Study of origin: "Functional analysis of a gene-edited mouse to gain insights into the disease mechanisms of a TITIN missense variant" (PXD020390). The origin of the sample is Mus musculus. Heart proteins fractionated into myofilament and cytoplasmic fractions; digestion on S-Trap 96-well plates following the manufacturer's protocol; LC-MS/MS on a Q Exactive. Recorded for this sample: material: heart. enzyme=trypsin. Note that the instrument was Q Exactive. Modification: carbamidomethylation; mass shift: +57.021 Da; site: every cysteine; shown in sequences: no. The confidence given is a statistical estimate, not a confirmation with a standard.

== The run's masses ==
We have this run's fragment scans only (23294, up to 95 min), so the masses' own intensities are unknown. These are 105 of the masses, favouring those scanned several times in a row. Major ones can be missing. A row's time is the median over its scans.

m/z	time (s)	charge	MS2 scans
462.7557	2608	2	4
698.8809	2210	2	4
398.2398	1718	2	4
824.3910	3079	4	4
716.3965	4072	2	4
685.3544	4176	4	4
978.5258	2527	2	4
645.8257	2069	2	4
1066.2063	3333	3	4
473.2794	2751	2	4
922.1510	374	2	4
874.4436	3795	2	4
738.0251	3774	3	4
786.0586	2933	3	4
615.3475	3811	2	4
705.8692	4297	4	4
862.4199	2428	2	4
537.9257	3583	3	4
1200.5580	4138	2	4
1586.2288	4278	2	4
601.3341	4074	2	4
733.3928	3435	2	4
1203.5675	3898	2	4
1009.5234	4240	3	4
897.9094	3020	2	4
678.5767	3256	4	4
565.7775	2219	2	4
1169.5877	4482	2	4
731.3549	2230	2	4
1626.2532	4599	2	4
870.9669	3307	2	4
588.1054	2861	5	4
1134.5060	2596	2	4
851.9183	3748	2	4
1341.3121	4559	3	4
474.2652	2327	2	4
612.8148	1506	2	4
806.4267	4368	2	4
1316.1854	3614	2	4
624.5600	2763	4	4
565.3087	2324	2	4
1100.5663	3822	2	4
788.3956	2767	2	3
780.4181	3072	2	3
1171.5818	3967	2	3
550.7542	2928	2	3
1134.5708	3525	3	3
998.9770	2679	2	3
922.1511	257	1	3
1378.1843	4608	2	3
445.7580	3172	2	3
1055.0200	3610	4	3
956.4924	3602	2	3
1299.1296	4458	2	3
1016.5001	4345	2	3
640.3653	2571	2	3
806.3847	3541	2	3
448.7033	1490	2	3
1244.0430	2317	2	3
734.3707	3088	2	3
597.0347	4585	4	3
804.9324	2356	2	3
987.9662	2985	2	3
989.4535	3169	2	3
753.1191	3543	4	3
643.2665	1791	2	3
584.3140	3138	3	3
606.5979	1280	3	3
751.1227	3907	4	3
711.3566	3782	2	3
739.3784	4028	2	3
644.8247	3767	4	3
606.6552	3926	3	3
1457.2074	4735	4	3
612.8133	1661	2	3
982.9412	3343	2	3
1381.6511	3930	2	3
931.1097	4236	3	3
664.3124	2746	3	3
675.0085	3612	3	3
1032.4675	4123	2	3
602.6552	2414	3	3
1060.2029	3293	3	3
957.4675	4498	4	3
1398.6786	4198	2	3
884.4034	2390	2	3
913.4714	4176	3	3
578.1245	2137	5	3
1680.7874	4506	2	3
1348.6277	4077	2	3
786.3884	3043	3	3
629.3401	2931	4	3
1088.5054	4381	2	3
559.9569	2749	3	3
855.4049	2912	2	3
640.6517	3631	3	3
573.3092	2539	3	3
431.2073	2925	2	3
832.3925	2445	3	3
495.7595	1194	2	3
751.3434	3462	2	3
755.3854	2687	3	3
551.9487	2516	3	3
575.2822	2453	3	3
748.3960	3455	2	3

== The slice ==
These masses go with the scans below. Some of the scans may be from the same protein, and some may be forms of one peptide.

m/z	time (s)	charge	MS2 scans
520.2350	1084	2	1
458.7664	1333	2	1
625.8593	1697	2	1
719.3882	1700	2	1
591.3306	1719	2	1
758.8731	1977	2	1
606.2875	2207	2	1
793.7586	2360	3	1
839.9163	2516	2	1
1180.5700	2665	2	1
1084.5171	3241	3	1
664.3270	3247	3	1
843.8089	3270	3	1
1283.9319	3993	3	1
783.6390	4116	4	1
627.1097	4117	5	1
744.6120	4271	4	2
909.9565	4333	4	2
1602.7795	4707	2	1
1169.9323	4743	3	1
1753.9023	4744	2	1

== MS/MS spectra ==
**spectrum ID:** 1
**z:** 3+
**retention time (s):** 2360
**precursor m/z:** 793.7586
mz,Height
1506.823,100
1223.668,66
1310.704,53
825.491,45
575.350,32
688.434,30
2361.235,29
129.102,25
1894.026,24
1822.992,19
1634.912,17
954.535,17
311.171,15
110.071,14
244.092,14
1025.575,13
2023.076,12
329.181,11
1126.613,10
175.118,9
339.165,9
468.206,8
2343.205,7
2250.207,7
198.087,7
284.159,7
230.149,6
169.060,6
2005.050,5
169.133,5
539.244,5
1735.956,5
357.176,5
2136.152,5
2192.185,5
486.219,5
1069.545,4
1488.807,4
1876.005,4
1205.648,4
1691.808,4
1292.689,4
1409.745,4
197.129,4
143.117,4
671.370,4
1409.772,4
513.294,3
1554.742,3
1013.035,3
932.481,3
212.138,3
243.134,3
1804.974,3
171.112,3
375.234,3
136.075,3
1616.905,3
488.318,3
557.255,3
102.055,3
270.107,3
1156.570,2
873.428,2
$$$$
Explained peaks:
| m/z | ion |
|---|---|
| 175.118 | y1 |
| 375.234 | y3 |
| 488.318 | y4 |
| 575.350 | y5 |
| 688.434 | y6 |
| 825.491 | y7 |
| 954.535 | y8 |
| 1025.575 | y9 |
| 513.294 | y9(2+) |
| 1126.613 | y10 |
| 1223.668 | y11 |
| 1310.704 | y12 |
| 1409.772 | y13 |
| 1506.823 | y14 |
| 1634.912 | y15 |
| 1735.956 | y16 |
| 1822.992 | y17 |
| 1894.026 | y18 |
| 2023.076 | y19 |
| 2136.152 | y20 |
| 2250.207 | y22 |
| 244.092 | b3 |
| 357.176 | b4 |
| 486.219 | b5 |
| 557.255 | b6 |
| 873.428 | b9 |
| 1069.545 | b11 |
| 1156.570 | b12 |
| 1691.808 | b17 |
| 1205.648 | y11-H2O |
| 1292.689 | y12-H2O |
| 1488.807 | y14-H2O |
| 1616.905 | y15-H2O |
| 1804.974 | y17-H2O |
| 1876.005 | y18-H2O |
| 169.060 | b2-H2O |
| 339.165 | b4-H2O |
| 468.206 | b5-H2O |
| 539.244 | b6-H2O |
| 102.055 | a1 |
| 329.181 | a4 |
| 143.117 | internal GL-CO |
| 169.133 | internal PV-CO |
| 171.112 | internal GL |
| 197.129 | internal PV |
| 212.138 | internal TK-H2O |
| 230.149 | internal TK |
| 243.134 | internal LE |
| 284.159 | internal PVS |
| 110.071 | immonium H |
Ranked matches:
#1 EGGLEASTKPVSPTAEHLSLTVR	99%

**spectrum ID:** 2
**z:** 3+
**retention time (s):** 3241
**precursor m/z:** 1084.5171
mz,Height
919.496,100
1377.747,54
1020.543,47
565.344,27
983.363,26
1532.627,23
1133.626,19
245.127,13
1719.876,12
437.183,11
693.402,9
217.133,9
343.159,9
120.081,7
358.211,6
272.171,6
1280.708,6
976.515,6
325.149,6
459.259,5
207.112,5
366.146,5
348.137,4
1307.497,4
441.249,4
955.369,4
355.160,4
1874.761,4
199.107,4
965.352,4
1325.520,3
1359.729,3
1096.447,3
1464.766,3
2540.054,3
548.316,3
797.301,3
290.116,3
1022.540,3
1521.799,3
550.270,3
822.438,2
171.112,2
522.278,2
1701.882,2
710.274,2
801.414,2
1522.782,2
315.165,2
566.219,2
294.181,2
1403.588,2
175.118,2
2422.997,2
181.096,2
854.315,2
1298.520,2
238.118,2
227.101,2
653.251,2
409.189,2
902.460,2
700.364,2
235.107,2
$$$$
Explained peaks:
| m/z | ion |
|---|---|
| 175.118 | y1 |
| 272.171 | y2 |
| 565.344 | y5 |
| 693.402 | y6 |
| 822.438 | y7 |
| 919.496 | y8 |
| 1020.543 | y9 |
| 1133.626 | y10 |
| 1280.708 | y11 |
| 1377.747 | y12 |
| 1464.766 | y13 |
| 1521.799 | y14 |
| 235.107 | b2 |
| 366.146 | b3 |
| 437.183 | b4 |
| 550.270 | b5 |
| 1403.588 | b14 |
| 1532.627 | b15 |
| 1874.761 | b19 |
| 548.316 | y5-NH3 |
| 902.460 | y8-NH3 |
| 1359.729 | y12-H2O |
| 1701.882 | y16-H2O |
| 348.137 | b3-H2O |
| 207.112 | a2 |
| 409.189 | a4 |
| 171.112 | internal PT-CO |
| 181.096 | internal PT-H2O |
| 199.107 | internal PT |
| 217.133 | internal PF-CO |
| 227.101 | internal EP |
| 245.127 | internal PF |
| 290.116 | internal SMA |
| 294.181 | internal PPV |
| 343.159 | internal PTGS |
| 355.160 | internal PEQ |
| 358.211 | internal PFL |
| 459.259 | internal PFLT |
| 566.219 | internal PSHED |
| 653.251 | internal PSHEDS |
| 120.081 | immonium F |
Ranked matches:
#1 FSMAIPSHEDSGSGEPTGSPFLTPEQPPVPR	99%

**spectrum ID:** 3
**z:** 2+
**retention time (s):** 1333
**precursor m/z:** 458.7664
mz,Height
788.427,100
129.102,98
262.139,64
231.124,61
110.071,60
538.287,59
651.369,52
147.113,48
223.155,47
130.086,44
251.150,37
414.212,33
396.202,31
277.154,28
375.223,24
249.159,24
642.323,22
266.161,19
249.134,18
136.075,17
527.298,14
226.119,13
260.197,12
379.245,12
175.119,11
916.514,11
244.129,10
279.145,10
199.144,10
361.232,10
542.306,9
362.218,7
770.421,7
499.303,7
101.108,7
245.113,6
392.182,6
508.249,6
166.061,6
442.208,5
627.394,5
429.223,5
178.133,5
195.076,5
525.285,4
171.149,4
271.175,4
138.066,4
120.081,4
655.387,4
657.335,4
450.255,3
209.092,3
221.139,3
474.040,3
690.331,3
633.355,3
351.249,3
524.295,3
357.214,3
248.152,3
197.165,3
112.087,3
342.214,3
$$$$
Explained peaks:
| m/z | ion |
|---|---|
| 147.113 | y1 |
| 262.139 | y2 |
| 375.223 | y3 |
| 538.287 | y4 |
| 651.369 | y5 |
| 788.427 | y6 |
| 266.161 | b2 |
| 379.245 | b3 |
| 542.306 | b4 |
| 655.387 | b5 |
| 770.421 | b6 |
| 129.102 | y1-H2O |
| 130.086 | y1-NH3 |
| 244.129 | y2-H2O |
| 245.113 | y2-NH3 |
| 357.214 | y3-H2O |
| 633.355 | y5-H2O |
| 248.152 | b2-H2O |
| 249.134 | b2-NH3 |
| 361.232 | b3-H2O |
| 362.218 | b3-NH3 |
| 524.295 | b4-H2O |
| 525.285 | b4-NH3 |
| 101.108 | a1 |
| 351.249 | a3 |
| 627.394 | a5 |
| 450.255 | prec-NH3(2+) |
| 223.155 | internal HI-CO |
| 249.159 | internal IY-CO |
| 251.150 | internal HI |
| 277.154 | internal IY |
| 392.182 | internal YID |
| 414.212 | internal HIY |
| 527.298 | internal HIYI |
| 110.071 | immonium H |
| 136.075 | immonium Y |
Ranked matches:
#1 KHIYIDK	99%

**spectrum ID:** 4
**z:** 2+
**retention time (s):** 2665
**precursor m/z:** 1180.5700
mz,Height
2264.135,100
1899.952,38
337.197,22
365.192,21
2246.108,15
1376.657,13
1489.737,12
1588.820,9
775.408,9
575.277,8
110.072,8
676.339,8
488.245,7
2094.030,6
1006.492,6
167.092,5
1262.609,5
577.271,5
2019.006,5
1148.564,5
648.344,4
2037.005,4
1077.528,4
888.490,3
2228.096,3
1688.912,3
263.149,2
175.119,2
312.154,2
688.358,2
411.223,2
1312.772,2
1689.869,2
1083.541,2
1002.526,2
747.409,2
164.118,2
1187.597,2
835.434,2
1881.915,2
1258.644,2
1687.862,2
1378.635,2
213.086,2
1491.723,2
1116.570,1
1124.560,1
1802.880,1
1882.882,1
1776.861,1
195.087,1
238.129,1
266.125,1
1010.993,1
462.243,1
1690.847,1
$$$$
Explained peaks: nothing assigned
Ranked matches: not identified

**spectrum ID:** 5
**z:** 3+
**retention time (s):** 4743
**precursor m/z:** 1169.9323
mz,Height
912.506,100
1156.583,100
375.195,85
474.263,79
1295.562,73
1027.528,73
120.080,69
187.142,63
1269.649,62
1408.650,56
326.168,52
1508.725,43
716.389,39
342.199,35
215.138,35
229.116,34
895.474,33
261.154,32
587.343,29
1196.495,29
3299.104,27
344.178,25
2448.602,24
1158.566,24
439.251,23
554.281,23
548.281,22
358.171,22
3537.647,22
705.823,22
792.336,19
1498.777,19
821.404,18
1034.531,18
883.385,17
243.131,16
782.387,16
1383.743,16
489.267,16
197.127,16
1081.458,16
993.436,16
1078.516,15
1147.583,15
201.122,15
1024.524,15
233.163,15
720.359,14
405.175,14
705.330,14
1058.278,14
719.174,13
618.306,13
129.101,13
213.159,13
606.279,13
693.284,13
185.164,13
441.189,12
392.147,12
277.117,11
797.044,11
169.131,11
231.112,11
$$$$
Explained peaks:
| m/z | ion |
|---|---|
| 261.154 | y2 |
| 375.195 | y3 |
| 474.263 | y4 |
| 587.343 | y5 |
| 716.389 | y6 |
| 912.506 | y8 |
| 1027.528 | y9 |
| 1156.583 | y10 |
| 1269.649 | y11 |
| 215.138 | b2 |
| 344.178 | b3 |
| 606.279 | b5 |
| 792.336 | b7 |
| 1081.458 | b10 |
| 1196.495 | b11 |
| 1295.562 | b12 |
| 1408.650 | b13 |
| 129.101 | y1-H2O |
| 358.171 | y3-NH3 |
| 895.474 | y8-NH3 |
| 197.127 | b2-H2O |
| 326.168 | b3-H2O |
| 187.142 | a2 |
| 185.164 | internal VL-CO |
| 201.122 | internal VE-CO |
| 213.159 | internal VL |
| 229.116 | internal VE |
| 243.131 | internal IE |
| 277.117 | internal EF |
| 342.199 | internal LVE |
| 405.175 | internal GEFA |
| 439.251 | internal PVEI |
| 489.267 | internal LVEF |
| 120.080 | immonium F |
Ranked matches:
#1 TIEFDGEFAADVLVEFLLDLIEDPVEIVNNK via the M+1 peak	99%

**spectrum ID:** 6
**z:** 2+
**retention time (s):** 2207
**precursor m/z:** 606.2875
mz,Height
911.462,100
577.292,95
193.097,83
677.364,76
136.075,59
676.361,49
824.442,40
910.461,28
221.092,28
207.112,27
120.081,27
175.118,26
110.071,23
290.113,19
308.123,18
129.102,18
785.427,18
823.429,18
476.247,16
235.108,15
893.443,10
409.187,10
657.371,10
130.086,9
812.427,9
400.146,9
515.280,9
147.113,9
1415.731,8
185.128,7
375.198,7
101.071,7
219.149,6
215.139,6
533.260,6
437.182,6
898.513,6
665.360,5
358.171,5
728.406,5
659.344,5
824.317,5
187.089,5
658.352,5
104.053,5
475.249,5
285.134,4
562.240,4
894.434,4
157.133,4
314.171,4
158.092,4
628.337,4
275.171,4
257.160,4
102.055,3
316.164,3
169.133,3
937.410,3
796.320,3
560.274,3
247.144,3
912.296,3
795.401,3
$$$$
Explained peaks: nothing assigned
Ranked matches: not identified

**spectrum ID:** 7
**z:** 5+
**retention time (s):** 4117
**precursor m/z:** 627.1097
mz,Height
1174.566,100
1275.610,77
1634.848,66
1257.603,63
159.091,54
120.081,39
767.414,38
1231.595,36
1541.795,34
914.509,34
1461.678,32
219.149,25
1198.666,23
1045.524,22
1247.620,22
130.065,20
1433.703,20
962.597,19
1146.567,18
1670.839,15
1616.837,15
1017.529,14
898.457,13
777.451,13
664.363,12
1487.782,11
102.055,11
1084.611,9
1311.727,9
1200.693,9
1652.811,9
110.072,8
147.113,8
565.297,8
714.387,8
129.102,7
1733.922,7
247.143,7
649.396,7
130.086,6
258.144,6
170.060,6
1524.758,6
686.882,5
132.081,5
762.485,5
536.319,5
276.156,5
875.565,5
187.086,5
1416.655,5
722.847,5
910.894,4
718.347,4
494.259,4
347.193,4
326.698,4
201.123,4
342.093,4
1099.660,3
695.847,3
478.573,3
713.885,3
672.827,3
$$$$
Explained peaks:
| m/z | ion |
|---|---|
| 147.113 | y1 |
| 276.156 | y2 |
| 347.193 | y3 |
| 494.259 | y4 |
| 565.297 | y5 |
| 664.363 | y6 |
| 777.451 | y7 |
| 914.509 | y8 |
| 1084.611 | y10 |
| 1198.666 | y11 |
| 1311.727 | y12 |
| 713.885 | y13(2+) |
| 1541.795 | y14 |
| 1670.839 | y15 |
| 326.698 | b5(2+) |
| 767.414 | b6 |
| 898.457 | b7 |
| 1045.524 | b8 |
| 1174.566 | b9 |
| 1275.610 | b10 |
| 1461.678 | b11 |
| 910.894 | b14(2+) |
| 129.102 | y1-H2O |
| 130.086 | y1-NH3 |
| 258.144 | y2-H2O |
| 1524.758 | y14-NH3 |
| 1652.811 | y15-H2O |
| 1257.603 | b10-H2O |
| 1017.529 | a8 |
| 1146.567 | a9 |
| 1247.620 | a10 |
| 1433.703 | a11 |
| 102.055 | immonium E |
| 110.072 | immonium H |
| 120.081 | immonium F |
| 159.091 | immonium W |
Ranked matches:
#1 RLRPEDMFETWEDDLNGIHIVAFAEK	99%
Probable second peptide in the scan: FVFDGDTHSLIILFTR (3+, m/z 627.67): b2 247.143, y4 536.319, y6 762.485, y7 875.565, y8 962.597, y9 1099.660, y13 1487.782, y14 1634.848, y15 1733.922

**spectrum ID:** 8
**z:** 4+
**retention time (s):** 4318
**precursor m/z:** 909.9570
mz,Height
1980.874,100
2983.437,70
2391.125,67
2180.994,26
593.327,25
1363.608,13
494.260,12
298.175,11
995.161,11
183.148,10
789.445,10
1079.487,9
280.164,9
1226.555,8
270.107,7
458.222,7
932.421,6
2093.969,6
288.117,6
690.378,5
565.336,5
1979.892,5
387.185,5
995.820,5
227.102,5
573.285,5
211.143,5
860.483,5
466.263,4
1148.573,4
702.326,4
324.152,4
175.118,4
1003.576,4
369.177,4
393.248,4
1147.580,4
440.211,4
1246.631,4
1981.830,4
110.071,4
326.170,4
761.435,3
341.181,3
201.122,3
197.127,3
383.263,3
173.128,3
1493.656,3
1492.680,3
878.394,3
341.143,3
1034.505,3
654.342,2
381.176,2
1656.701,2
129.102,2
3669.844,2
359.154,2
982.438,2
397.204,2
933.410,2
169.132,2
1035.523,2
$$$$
Explained peaks:
| m/z | ion |
|---|---|
| 175.118 | y1 |
| 573.285 | y5 |
| 702.326 | y6 |
| 932.421 | y8 |
| 1079.487 | y9 |
| 1226.555 | y10 |
| 1363.608 | y11 |
| 1980.874 | y16 |
| 2093.969 | y17 |
| 2180.994 | y18 |
| 2391.125 | y20 |
| 2983.437 | y26 |
| 995.161 | y26(3+) |
| 288.117 | b3 |
| 387.185 | b4 |
| 458.222 | b5 |
| 654.342 | b7 |
| 1034.505 | b11 |
| 1147.580 | b12 |
| 933.410 | y15-H2O(2+) |
| 982.438 | y16-NH3(2+) |
| 270.107 | b3-H2O |
| 369.177 | b4-H2O |
| 440.211 | b5-H2O |
| 169.132 | internal PV-CO |
| 173.128 | internal TV-CO |
| 183.148 | internal PI-CO |
| 197.127 | internal PV |
| 201.122 | internal TV |
| 211.143 | internal PI |
| 227.102 | internal PE |
| 280.164 | internal PIS-H2O |
| 298.175 | internal PIS |
| 324.152 | internal PPE |
| 326.170 | internal PEV |
| 381.176 | internal PPEG |
| 397.204 | internal PEGL |
| 494.260 | internal PPEGL |
| 593.327 | internal PPEGLV |
| 110.071 | immonium H |
Ranked matches:
#1 ADTVAPVPPEGLVPISIPEVYEHFFTEEGFGHR	99%

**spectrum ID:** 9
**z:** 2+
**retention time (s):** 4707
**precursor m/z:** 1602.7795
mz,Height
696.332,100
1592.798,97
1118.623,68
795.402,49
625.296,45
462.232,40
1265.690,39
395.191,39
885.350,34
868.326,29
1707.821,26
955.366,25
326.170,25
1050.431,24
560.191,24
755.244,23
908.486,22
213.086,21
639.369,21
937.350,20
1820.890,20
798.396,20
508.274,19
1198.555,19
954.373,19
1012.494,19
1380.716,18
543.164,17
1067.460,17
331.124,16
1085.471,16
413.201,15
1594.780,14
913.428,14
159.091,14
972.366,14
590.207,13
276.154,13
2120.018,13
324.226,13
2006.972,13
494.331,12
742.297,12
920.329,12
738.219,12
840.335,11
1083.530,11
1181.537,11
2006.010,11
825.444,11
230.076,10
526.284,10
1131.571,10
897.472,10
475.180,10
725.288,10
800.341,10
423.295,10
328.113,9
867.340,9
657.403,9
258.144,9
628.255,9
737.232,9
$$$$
Explained peaks:
| m/z | ion |
|---|---|
| 276.154 | y2 |
| 462.232 | y3 |
| 625.296 | y4 |
| 696.332 | y5 |
| 795.402 | y6 |
| 908.486 | y7 |
| 1118.623 | y9 |
| 1265.690 | y10 |
| 1380.716 | y11 |
| 1592.798 | y13 |
| 1707.821 | y14 |
| 1820.890 | y15 |
| 2006.972 | y16 |
| 230.076 | b2 |
| 331.124 | b3 |
| 560.191 | b5 |
| 885.350 | b8 |
| 1085.471 | b10 |
| 1198.555 | b11 |
| 258.144 | y2-H2O |
| 543.164 | b5-NH3 |
| 755.244 | b7-NH3 |
| 867.340 | b8-H2O |
| 868.326 | b8-NH3 |
| 954.373 | b9-H2O |
| 955.366 | b9-NH3 |
| 1067.460 | b10-H2O |
| 1181.537 | b11-NH3 |
| 213.086 | internal PD |
| 324.226 | internal PLL |
| 326.170 | internal PDL |
| 328.113 | internal DPD |
| 413.201 | internal PDLS |
| 423.295 | internal PLLV |
| 475.180 | internal PDDF |
| 494.331 | internal PLLVA |
| 526.284 | internal PDLSI |
| 639.369 | internal PDLSIL |
| 159.091 | immonium W |
Ranked matches:
#1 DNTDNPDLSILWIDPDDFPLLVAYWEK	99%

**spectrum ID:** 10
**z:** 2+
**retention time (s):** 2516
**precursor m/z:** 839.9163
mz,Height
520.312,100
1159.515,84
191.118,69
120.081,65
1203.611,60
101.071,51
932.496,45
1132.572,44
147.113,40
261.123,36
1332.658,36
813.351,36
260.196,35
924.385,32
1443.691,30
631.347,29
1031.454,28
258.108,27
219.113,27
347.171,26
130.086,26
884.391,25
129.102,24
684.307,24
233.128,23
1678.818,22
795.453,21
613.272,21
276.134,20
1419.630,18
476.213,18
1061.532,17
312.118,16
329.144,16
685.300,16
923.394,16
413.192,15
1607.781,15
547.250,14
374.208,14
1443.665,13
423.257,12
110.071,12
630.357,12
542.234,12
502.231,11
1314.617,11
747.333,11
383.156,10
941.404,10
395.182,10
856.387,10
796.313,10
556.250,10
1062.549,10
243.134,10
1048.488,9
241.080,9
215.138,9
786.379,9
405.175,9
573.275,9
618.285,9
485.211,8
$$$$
Explained peaks:
| m/z | ion |
|---|---|
| 147.113 | y1 |
| 260.196 | y2 |
| 423.257 | y3 |
| 520.312 | y4 |
| 932.496 | y7 |
| 1061.532 | y8 |
| 1132.572 | y9 |
| 1203.611 | y10 |
| 1332.658 | y11 |
| 1607.781 | y13 |
| 219.113 | b2 |
| 347.171 | b3 |
| 476.213 | b4 |
| 547.250 | b5 |
| 618.285 | b6 |
| 747.333 | b7 |
| 884.391 | b8 |
| 1031.454 | b9 |
| 1159.515 | b10 |
| 1419.630 | b12 |
| 129.102 | y1-H2O |
| 130.086 | y1-NH3 |
| 631.347 | y5-NH3 |
| 1443.691 | y12-NH3 |
| 191.118 | a2 |
| 1678.818 | prec |
| 233.128 | internal PY-CO |
| 258.108 | internal QE |
| 261.123 | internal PY |
| 276.134 | internal FQ |
| 329.144 | internal QEA |
| 374.208 | internal PYI |
| 405.175 | internal FQE |
| 413.192 | internal HFQ |
| 485.211 | internal AEHF |
| 542.234 | internal EHFQ |
| 101.071 | immonium Q |
| 110.071 | immonium H |
| 120.081 | immonium F |
Ranked matches:
#1 AFQEAAEHFQPYIK	99%

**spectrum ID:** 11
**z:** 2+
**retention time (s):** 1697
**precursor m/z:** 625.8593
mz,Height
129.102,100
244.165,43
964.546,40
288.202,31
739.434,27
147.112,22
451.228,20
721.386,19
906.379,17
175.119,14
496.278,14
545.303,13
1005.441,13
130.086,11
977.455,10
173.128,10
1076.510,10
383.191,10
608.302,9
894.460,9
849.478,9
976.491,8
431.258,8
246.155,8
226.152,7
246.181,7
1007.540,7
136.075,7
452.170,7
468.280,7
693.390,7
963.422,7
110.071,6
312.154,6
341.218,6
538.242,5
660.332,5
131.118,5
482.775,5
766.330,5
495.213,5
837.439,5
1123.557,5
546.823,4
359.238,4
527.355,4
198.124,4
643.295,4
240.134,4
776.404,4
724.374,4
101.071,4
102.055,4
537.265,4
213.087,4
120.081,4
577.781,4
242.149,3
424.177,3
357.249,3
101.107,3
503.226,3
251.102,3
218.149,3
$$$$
Explained peaks:
| m/z | ion |
|---|---|
| 147.112 | y1 |
| 244.165 | y2 |
| 357.249 | y3 |
| 527.355 | y5 |
| 739.434 | y7 |
| 964.546 | y9 |
| 482.775 | y9(2+) |
| 546.823 | y10(2+) |
| 894.460 | b9 |
| 1007.540 | b10 |
| 129.102 | y1-H2O |
| 130.086 | y1-NH3 |
| 226.152 | y2-H2O |
| 849.478 | y8-H2O |
| 312.154 | internal PDV |
| 383.191 | internal PDVA |
| 496.278 | internal PDVAL |
| 537.265 | internal PQPDV |
| 608.302 | internal PQPDVA |
| 101.071 | immonium Q |
| 101.107 | immonium K |
Ranked matches:
#1 ASKPQPDVALPK	99%

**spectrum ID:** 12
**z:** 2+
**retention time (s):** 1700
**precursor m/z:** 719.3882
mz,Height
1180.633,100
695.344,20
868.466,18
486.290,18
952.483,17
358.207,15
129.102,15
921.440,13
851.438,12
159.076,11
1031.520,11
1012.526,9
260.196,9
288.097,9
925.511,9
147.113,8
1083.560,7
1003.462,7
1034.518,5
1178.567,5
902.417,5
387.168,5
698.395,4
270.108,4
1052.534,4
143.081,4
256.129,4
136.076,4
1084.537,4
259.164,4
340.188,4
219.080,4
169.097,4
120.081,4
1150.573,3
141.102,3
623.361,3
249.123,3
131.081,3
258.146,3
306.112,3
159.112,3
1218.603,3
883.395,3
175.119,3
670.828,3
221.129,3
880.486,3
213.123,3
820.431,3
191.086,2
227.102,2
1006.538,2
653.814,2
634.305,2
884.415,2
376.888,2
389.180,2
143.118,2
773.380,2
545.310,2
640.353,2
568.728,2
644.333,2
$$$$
Explained peaks:
| m/z | ion |
|---|---|
| 147.113 | y1 |
| 260.196 | y2 |
| 486.290 | y4 |
| 925.511 | y8 |
| 1012.526 | y9 |
| 1083.560 | y10 |
| 1180.633 | y11 |
| 640.353 | y12(2+) |
| 159.076 | b2 |
| 258.146 | b3 |
| 952.483 | b10 |
| 1178.567 | b12 |
| 129.102 | y1-H2O |
| 820.431 | b9-NH3 |
| 1031.520 | b11-H2O |
| 131.081 | a2 |
| 141.102 | internal PA-CO |
| 169.097 | internal PA |
| 227.102 | internal PE |
| 256.129 | internal PAS |
| 340.188 | internal PEL |
Ranked matches:
#1 SAVPASPARDPELK	99%

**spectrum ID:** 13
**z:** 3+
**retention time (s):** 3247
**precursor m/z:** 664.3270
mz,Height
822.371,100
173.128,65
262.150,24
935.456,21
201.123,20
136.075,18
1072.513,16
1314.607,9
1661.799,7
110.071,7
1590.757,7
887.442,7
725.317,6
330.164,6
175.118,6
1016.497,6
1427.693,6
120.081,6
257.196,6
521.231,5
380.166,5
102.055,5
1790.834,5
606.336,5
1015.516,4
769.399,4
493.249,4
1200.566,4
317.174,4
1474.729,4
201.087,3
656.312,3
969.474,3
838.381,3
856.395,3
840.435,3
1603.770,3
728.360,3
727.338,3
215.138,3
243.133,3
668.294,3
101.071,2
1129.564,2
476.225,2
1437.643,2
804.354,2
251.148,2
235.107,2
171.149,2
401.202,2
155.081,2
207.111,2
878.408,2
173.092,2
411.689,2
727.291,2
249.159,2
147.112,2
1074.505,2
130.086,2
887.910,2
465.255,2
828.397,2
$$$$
Explained peaks:
| m/z | ion |
|---|---|
| 175.118 | y1 |
| 262.150 | y2 |
| 521.231 | y5 |
| 668.294 | y6 |
| 725.317 | y7 |
| 822.371 | y8 |
| 411.689 | y8(2+) |
| 935.456 | y9 |
| 1072.513 | y10 |
| 1200.566 | y11 |
| 1314.607 | y12 |
| 1427.693 | y13 |
| 1590.757 | y14 |
| 1661.799 | y15 |
| 1790.834 | y16 |
| 201.123 | b2 |
| 330.164 | b3 |
| 401.202 | b4 |
| 804.354 | y8-H2O |
| 856.395 | b16-H2O(2+) |
| 173.128 | a2 |
| 155.081 | internal PG |
| 173.092 | internal EA-CO |
| 201.087 | internal EA |
| 207.111 | internal AY-CO |
| 215.138 | internal LE-CO |
| 235.107 | internal AY |
| 243.133 | internal LE |
| 251.148 | internal HL |
| 380.166 | internal NQH |
| 493.249 | internal LNQH |
| 101.071 | immonium Q |
| 102.055 | immonium E |
| 110.071 | immonium H |
| 120.081 | immonium F |
| 136.075 | immonium Y |
Ranked matches:
#1 SLEAYLNQHLPGFGSDSR	99%

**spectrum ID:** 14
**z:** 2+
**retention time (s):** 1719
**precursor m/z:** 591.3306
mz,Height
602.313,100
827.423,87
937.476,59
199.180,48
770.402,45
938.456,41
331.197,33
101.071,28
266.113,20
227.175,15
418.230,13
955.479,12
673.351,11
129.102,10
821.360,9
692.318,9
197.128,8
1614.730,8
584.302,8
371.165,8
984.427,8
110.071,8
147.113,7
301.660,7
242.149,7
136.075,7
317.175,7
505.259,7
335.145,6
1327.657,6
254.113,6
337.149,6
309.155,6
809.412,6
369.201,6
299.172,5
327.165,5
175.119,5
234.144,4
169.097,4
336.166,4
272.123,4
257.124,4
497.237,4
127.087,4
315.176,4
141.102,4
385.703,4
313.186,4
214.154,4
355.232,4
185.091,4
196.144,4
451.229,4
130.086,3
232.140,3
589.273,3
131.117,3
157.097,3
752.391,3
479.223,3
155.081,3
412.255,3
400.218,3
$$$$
Explained peaks:
| m/z | ion |
|---|---|
| 147.113 | y1 |
| 234.144 | y2 |
| 331.197 | y3 |
| 418.230 | y4 |
| 505.259 | y5 |
| 602.313 | y6 |
| 301.660 | y6(2+) |
| 673.351 | y7 |
| 770.402 | y8 |
| 385.703 | y8(2+) |
| 827.423 | y9 |
| 955.479 | y10 |
| 227.175 | b2 |
| 355.232 | b3 |
| 412.255 | b4 |
| 129.102 | y1-H2O |
| 130.086 | y1-NH3 |
| 313.186 | y3-H2O |
| 400.218 | y4-H2O |
| 584.302 | y6-H2O |
| 752.391 | y8-H2O |
| 809.412 | y9-H2O |
| 937.476 | y10-H2O |
| 938.456 | y10-NH3 |
| 199.180 | a2 |
| 127.087 | internal GP-CO |
| 141.102 | internal PA-CO |
| 155.081 | internal GP |
| 157.097 | internal PS-CO |
| 169.097 | internal PA |
| 185.091 | internal PS |
| 254.113 | internal PSS-H2O |
| 272.123 | internal PSS |
| 299.172 | internal LQG |
| 101.071 | immonium Q |
Ranked matches:
#1 LLQGPAPSSPSK	99%
Probable second peptide in the scan: QIDQNWYEGEHHGR (3+, m/z 590.26): y1 175.119, y2 232.140, b2 242.149, y3 369.201, y6 692.318, y7 821.360, y8 984.427

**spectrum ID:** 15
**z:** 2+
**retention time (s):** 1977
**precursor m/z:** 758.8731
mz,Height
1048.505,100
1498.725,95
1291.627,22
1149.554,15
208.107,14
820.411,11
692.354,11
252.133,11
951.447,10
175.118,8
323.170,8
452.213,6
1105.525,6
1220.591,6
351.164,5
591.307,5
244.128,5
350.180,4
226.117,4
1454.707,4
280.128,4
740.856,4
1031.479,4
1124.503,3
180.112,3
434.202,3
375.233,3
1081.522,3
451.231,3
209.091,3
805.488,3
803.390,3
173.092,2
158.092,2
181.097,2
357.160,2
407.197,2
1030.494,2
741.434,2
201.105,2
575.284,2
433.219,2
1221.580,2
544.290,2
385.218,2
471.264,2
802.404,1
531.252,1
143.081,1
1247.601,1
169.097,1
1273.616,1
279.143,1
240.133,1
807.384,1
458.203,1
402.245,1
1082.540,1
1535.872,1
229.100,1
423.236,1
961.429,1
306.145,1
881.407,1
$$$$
Explained peaks:
| m/z | ion |
|---|---|
| 175.118 | y1 |
| 375.233 | y3 |
| 591.307 | y5 |
| 692.354 | y6 |
| 820.411 | y7 |
| 951.447 | y8 |
| 1048.505 | y9 |
| 1149.554 | y10 |
| 575.284 | y10(2+) |
| 1220.591 | y11 |
| 1291.627 | y12 |
| 226.117 | b2 |
| 158.092 | y1-NH3 |
| 802.404 | y7-H2O |
| 803.390 | y7-NH3 |
| 1030.494 | y9-H2O |
| 1031.479 | y9-NH3 |
| 1273.616 | y12-H2O |
| 208.107 | b2-H2O |
| 209.091 | b2-NH3 |
| 279.143 | b3-H2O |
| 280.128 | b3-NH3 |
| 350.180 | b4-H2O |
| 351.164 | b4-NH3 |
| 451.231 | b5-H2O |
| 452.213 | b5-NH3 |
| 807.384 | b8-H2O |
| 1124.503 | b11-H2O |
| 143.081 | internal AA |
| 169.097 | internal PA |
| 173.092 | internal AT |
| 201.105 | internal PM-CO |
| 229.100 | internal PM |
| 240.133 | internal PAA |
| 244.128 | internal AAT |
| 357.160 | internal PMQ |
| 458.203 | internal TPMQ |
Ranked matches:
#1 QPAATPMQTSELSR	99%

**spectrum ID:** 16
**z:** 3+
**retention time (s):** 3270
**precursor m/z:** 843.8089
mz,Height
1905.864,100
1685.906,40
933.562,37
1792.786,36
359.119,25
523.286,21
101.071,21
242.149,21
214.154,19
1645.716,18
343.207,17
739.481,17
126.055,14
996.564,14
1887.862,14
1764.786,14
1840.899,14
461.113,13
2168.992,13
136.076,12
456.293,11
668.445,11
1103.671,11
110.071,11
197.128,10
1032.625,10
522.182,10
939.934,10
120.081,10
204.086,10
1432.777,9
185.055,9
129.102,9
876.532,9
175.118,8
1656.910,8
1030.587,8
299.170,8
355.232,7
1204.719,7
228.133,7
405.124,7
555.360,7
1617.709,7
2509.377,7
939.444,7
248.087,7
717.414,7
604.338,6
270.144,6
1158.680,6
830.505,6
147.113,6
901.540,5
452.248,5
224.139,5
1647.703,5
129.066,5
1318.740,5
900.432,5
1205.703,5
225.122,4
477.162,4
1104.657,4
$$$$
Explained peaks: nothing assigned
Ranked matches: no confident match

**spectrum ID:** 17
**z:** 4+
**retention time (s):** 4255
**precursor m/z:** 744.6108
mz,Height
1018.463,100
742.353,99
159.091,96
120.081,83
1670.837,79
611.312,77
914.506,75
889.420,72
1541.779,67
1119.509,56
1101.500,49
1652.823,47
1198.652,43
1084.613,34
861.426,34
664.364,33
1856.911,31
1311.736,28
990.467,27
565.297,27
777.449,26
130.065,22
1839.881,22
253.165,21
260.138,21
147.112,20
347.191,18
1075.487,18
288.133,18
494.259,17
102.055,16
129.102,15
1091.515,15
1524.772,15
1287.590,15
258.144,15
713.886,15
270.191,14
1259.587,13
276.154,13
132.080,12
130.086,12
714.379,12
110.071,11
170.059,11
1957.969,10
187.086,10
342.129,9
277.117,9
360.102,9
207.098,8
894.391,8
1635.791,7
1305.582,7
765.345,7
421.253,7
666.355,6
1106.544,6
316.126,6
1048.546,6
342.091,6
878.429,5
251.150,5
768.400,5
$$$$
Against scan 7, the neutral mass is about 156.10 Da lighter. Shared peaks include that scan's y7, y8, y10, y11, y12, y13(2+), y14 and y15. Shifted by that mass: scan 7's b6 to 611.312 (b5 here), b7 to 742.353 (b6 here), b8 to 889.420 (b7 here), b9 to 1018.463 (b8 here), b10 to 1119.509 (b9 here).
Explained peaks:
| m/z | ion |
|---|---|
| 147.112 | y1 |
| 276.154 | y2 |
| 347.191 | y3 |
| 494.259 | y4 |
| 565.297 | y5 |
| 664.364 | y6 |
| 777.449 | y7 |
| 914.506 | y8 |
| 1084.613 | y10 |
| 1198.652 | y11 |
| 1311.736 | y12 |
| 713.886 | y13(2+) |
| 1541.779 | y14 |
| 1670.837 | y15 |
| 1856.911 | y16 |
| 1957.969 | y17 |
| 270.191 | b2 |
| 611.312 | b5 |
| 742.353 | b6 |
| 889.420 | b7 |
| 1018.463 | b8 |
| 1119.509 | b9 |
| 1305.582 | b10 |
| 129.102 | y1-H2O |
| 130.086 | y1-NH3 |
| 258.144 | y2-H2O |
| 1524.772 | y14-NH3 |
| 1652.823 | y15-H2O |
| 1839.881 | y16-NH3 |
| 253.165 | b2-NH3 |
| 1101.500 | b9-H2O |
| 1287.590 | b10-H2O |
| 861.426 | a7 |
| 990.467 | a8 |
| 1091.515 | a9 |
| 251.150 | internal IH |
| 260.138 | internal TW-CO |
| 277.117 | internal FE |
| 288.133 | internal TW |
| 316.126 | internal WE |
| 342.091 | internal EDD-H2O |
| 342.129 | internal PED |
| 360.102 | internal EDD |
| 421.253 | internal GIHI |
| 102.055 | immonium E |
| 110.071 | immonium H |
| 120.081 | immonium F |
| 159.091 | immonium W |
Ranked matches:
#1 LRPEDMFETWEDDLNGIHIVAFAEK	99%

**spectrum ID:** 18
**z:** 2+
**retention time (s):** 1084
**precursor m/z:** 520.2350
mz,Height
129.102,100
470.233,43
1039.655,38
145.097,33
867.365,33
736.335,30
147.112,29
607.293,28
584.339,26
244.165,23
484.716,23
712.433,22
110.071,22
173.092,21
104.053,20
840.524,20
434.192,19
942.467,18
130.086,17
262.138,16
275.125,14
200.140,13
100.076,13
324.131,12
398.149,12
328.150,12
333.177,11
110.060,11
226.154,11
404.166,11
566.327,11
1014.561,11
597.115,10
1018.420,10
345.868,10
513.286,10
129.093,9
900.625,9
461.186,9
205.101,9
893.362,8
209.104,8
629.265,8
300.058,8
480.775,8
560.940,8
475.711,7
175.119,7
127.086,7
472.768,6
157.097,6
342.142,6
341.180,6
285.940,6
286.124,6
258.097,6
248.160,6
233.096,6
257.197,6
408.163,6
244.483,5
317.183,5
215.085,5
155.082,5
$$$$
Explained peaks:
| m/z | ion |
|---|---|
| 147.112 | y1 |
| 262.138 | y2 |
| 333.177 | y3 |
| 470.233 | y4 |
| 607.293 | y5 |
| 736.335 | y6 |
| 867.365 | y7 |
| 434.192 | y7(2+) |
| 484.716 | y8(2+) |
| 173.092 | b2 |
| 893.362 | b8 |
| 129.102 | y1-H2O |
| 130.086 | y1-NH3 |
| 475.711 | y8-H2O(2+) |
| 155.082 | b2-H2O |
| 286.124 | b3-H2O |
| 145.097 | a2 |
| 324.131 | internal HAD |
| 398.149 | internal MEH |
| 404.166 | internal EHH |
| 461.186 | internal HHAD |
| 104.053 | immonium M |
| 110.071 | immonium H |
Ranked matches:
#1 ATMEHHADK	99%

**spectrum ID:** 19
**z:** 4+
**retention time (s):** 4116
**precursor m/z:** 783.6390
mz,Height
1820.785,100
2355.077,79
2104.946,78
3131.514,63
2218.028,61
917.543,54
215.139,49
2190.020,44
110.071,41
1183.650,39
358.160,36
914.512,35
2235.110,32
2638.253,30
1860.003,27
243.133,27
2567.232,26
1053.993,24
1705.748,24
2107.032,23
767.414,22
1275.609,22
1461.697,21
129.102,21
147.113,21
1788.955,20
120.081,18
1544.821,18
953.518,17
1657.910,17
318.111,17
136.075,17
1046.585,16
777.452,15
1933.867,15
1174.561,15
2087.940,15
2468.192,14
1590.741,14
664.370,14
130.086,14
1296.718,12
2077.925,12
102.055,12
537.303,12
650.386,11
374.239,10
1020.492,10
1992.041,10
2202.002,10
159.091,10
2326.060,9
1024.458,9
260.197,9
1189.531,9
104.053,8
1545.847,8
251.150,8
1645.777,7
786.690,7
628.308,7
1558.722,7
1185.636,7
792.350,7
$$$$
The same neutral mass as scan 7, at another charge and at about the same time. The peaks in common include that scan's b6, b9, b10, b11, y1, y6, y7 and y8.
Explained peaks:
| m/z | ion |
|---|---|
| 147.113 | y1 |
| 664.370 | y6 |
| 777.452 | y7 |
| 914.512 | y8 |
| 767.414 | b6 |
| 1174.561 | b9 |
| 1275.609 | b10 |
| 1461.697 | b11 |
| 1590.741 | b12 |
| 1705.748 | b13 |
| 1820.785 | b14 |
| 1933.867 | b15 |
| 1024.458 | b16(2+) |
| 2104.946 | b17 |
| 2218.028 | b18 |
| 2355.077 | b19 |
| 2468.192 | b20 |
| 2567.232 | b21 |
| 2638.253 | b22 |
| 129.102 | y1-H2O |
| 130.086 | y1-NH3 |
| 2087.940 | b17-NH3 |
| 2190.020 | a18 |
| 3131.514 | prec |
| 251.150 | internal IH |
| 102.055 | immonium E |
| 104.053 | immonium M |
| 110.071 | immonium H |
| 120.081 | immonium F |
| 159.091 | immonium W |
Ranked matches:
#1 RLRPEDMFETWEDDLNGIHIVAFAEK	99%
Probable second peptide in the scan: IEDMAMLTFLHEPAVLYNLK (3+, m/z 783.41): b2 243.133, y2 260.197, b3 358.160, y3 374.239, y4 537.303, y5 650.386, y8 917.543, y9 1046.585, y10 1183.650, y16 1860.003, y19 2235.110

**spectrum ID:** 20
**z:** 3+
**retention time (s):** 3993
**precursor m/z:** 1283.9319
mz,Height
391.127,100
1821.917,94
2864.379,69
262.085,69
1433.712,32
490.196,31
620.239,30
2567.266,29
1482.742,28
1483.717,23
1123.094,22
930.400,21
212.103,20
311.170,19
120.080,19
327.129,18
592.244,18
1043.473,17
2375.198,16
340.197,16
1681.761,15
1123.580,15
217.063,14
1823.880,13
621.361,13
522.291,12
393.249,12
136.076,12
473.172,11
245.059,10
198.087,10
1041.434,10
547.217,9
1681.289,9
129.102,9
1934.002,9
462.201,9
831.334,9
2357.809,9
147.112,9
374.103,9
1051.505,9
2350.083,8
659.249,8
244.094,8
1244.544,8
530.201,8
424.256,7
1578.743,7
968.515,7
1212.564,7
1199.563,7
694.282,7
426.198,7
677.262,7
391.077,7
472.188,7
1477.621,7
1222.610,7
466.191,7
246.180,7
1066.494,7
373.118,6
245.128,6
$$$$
Explained peaks:
| m/z | ion |
|---|---|
| 147.112 | y1 |
| 246.180 | y2 |
| 393.249 | y3 |
| 522.291 | y4 |
| 621.361 | y5 |
| 1222.610 | y10 |
| 1482.742 | y12 |
| 1821.917 | y15 |
| 1123.094 | y19(2+) |
| 2864.379 | y24 |
| 1578.743 | y26(2+) |
| 262.085 | b2 |
| 391.127 | b3 |
| 490.196 | b4 |
| 547.217 | b5 |
| 694.282 | b6 |
| 129.102 | y1-H2O |
| 198.087 | b2-CH4SO |
| 245.059 | b2-NH3 |
| 327.129 | b3-CH4SO |
| 373.118 | b3-H2O |
| 374.103 | b3-NH3 |
| 426.198 | b4-CH4SO |
| 472.188 | b4-H2O |
| 473.172 | b4-NH3 |
| 677.262 | b6-NH3 |
| 462.201 | a4 |
| 212.103 | internal PN |
| 244.094 | internal NE |
| 245.128 | internal PF |
| 311.170 | internal PNV |
| 340.197 | internal PNK |
| 424.256 | internal PNVI |
| 620.239 | internal PFMDE |
| 120.080 | immonium F |
| 136.076 | immonium Y |
Ranked matches:
#1 M[+15.9949]NEVGFYEPFMDEPNVIPNKPYTEEELVEFVK	90%

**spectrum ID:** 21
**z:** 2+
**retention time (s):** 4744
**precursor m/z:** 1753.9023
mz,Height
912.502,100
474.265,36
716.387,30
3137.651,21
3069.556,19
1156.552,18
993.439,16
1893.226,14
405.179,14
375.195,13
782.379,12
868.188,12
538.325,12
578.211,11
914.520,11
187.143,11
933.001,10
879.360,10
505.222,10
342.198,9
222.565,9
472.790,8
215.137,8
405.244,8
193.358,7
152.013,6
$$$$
Explained peaks:
| m/z | ion |
|---|---|
| 375.195 | y3 |
| 474.265 | y4 |
| 716.387 | y6 |
| 912.502 | y8 |
| 215.137 | b2 |
| 187.143 | a2 |
| 342.198 | internal LVE |
| 505.222 | internal IEFD |
Ranked matches:
#1 TIEFDGEFAADVLVEFLLDLIEDPVEIVNNK	60%
#2 another sequence or form	40%

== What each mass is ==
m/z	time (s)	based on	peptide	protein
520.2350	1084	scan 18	ATMEHHADK	Pdk1
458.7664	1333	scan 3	KHIYIDK	Suclg1
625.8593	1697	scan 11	ASKPQPDVALPK	Perm1
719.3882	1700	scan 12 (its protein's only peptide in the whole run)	SAVPASPARDPELK	Dmac1 (rests on one peptide)
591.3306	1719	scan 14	LLQGPAPSSPSK	Perm1
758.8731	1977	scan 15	QPAATPMQTSELSR	Perm1
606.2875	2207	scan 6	unassigned	-
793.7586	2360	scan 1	EGGLEASTKPVSPTAEHLSLTVR	Perm1
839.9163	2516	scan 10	AFQEAAEHFQPYIK	Casq2
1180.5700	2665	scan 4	unassigned	-
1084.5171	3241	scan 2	FSMAIPSHEDSGSGEPTGSPFLTPEQPPVPR	Perm1
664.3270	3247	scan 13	SLEAYLNQHLPGFGSDSR	Acad11
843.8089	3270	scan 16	unassigned	-
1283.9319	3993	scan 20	M[+15.9949]NEVGFYEPFMDEPNVIPNKPYTEEELVEFVK	Casq2
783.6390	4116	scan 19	RLRPEDMFETWEDDLNGIHIVAFAEK	Casq2
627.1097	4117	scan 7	RLRPEDMFETWEDDLNGIHIVAFAEK	Casq2
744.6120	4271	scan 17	LRPEDMFETWEDDLNGIHIVAFAEK	Casq2
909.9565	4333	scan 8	ADTVAPVPPEGLVPISIPEVYEHFFTEEGFGHR	Perm1
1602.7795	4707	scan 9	DNTDNPDLSILWIDPDDFPLLVAYWEK	Casq2
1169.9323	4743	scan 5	TIEFDGEFAADVLVEFLLDLIEDPVEIVNNK via the M+1 peak	Casq2
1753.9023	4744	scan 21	TIEFDGEFAADVLVEFLLDLIEDPVEIVNNK (uncertain)	Casq2, if the peptide is right

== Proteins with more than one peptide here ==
- Scans 1, 2, 8, 11, 14 and 15: 6 peptides of PGC-1 and ERR-induced regulator in muscle protein 1 (Perm1, Q149B8). These scans cover residues 141-152, 296-307, 512-542 and 657-726 of its 807 residues.
- Scans 5, 7, 9, 10, 17, 19 and 20: 6 peptides of Calsequestrin-2 (Casq2, O09161). These scans cover residues 122-152, 181-194, 211-242, 251-276 and 294-320 of its 415 residues. Scan 21 may belong here too.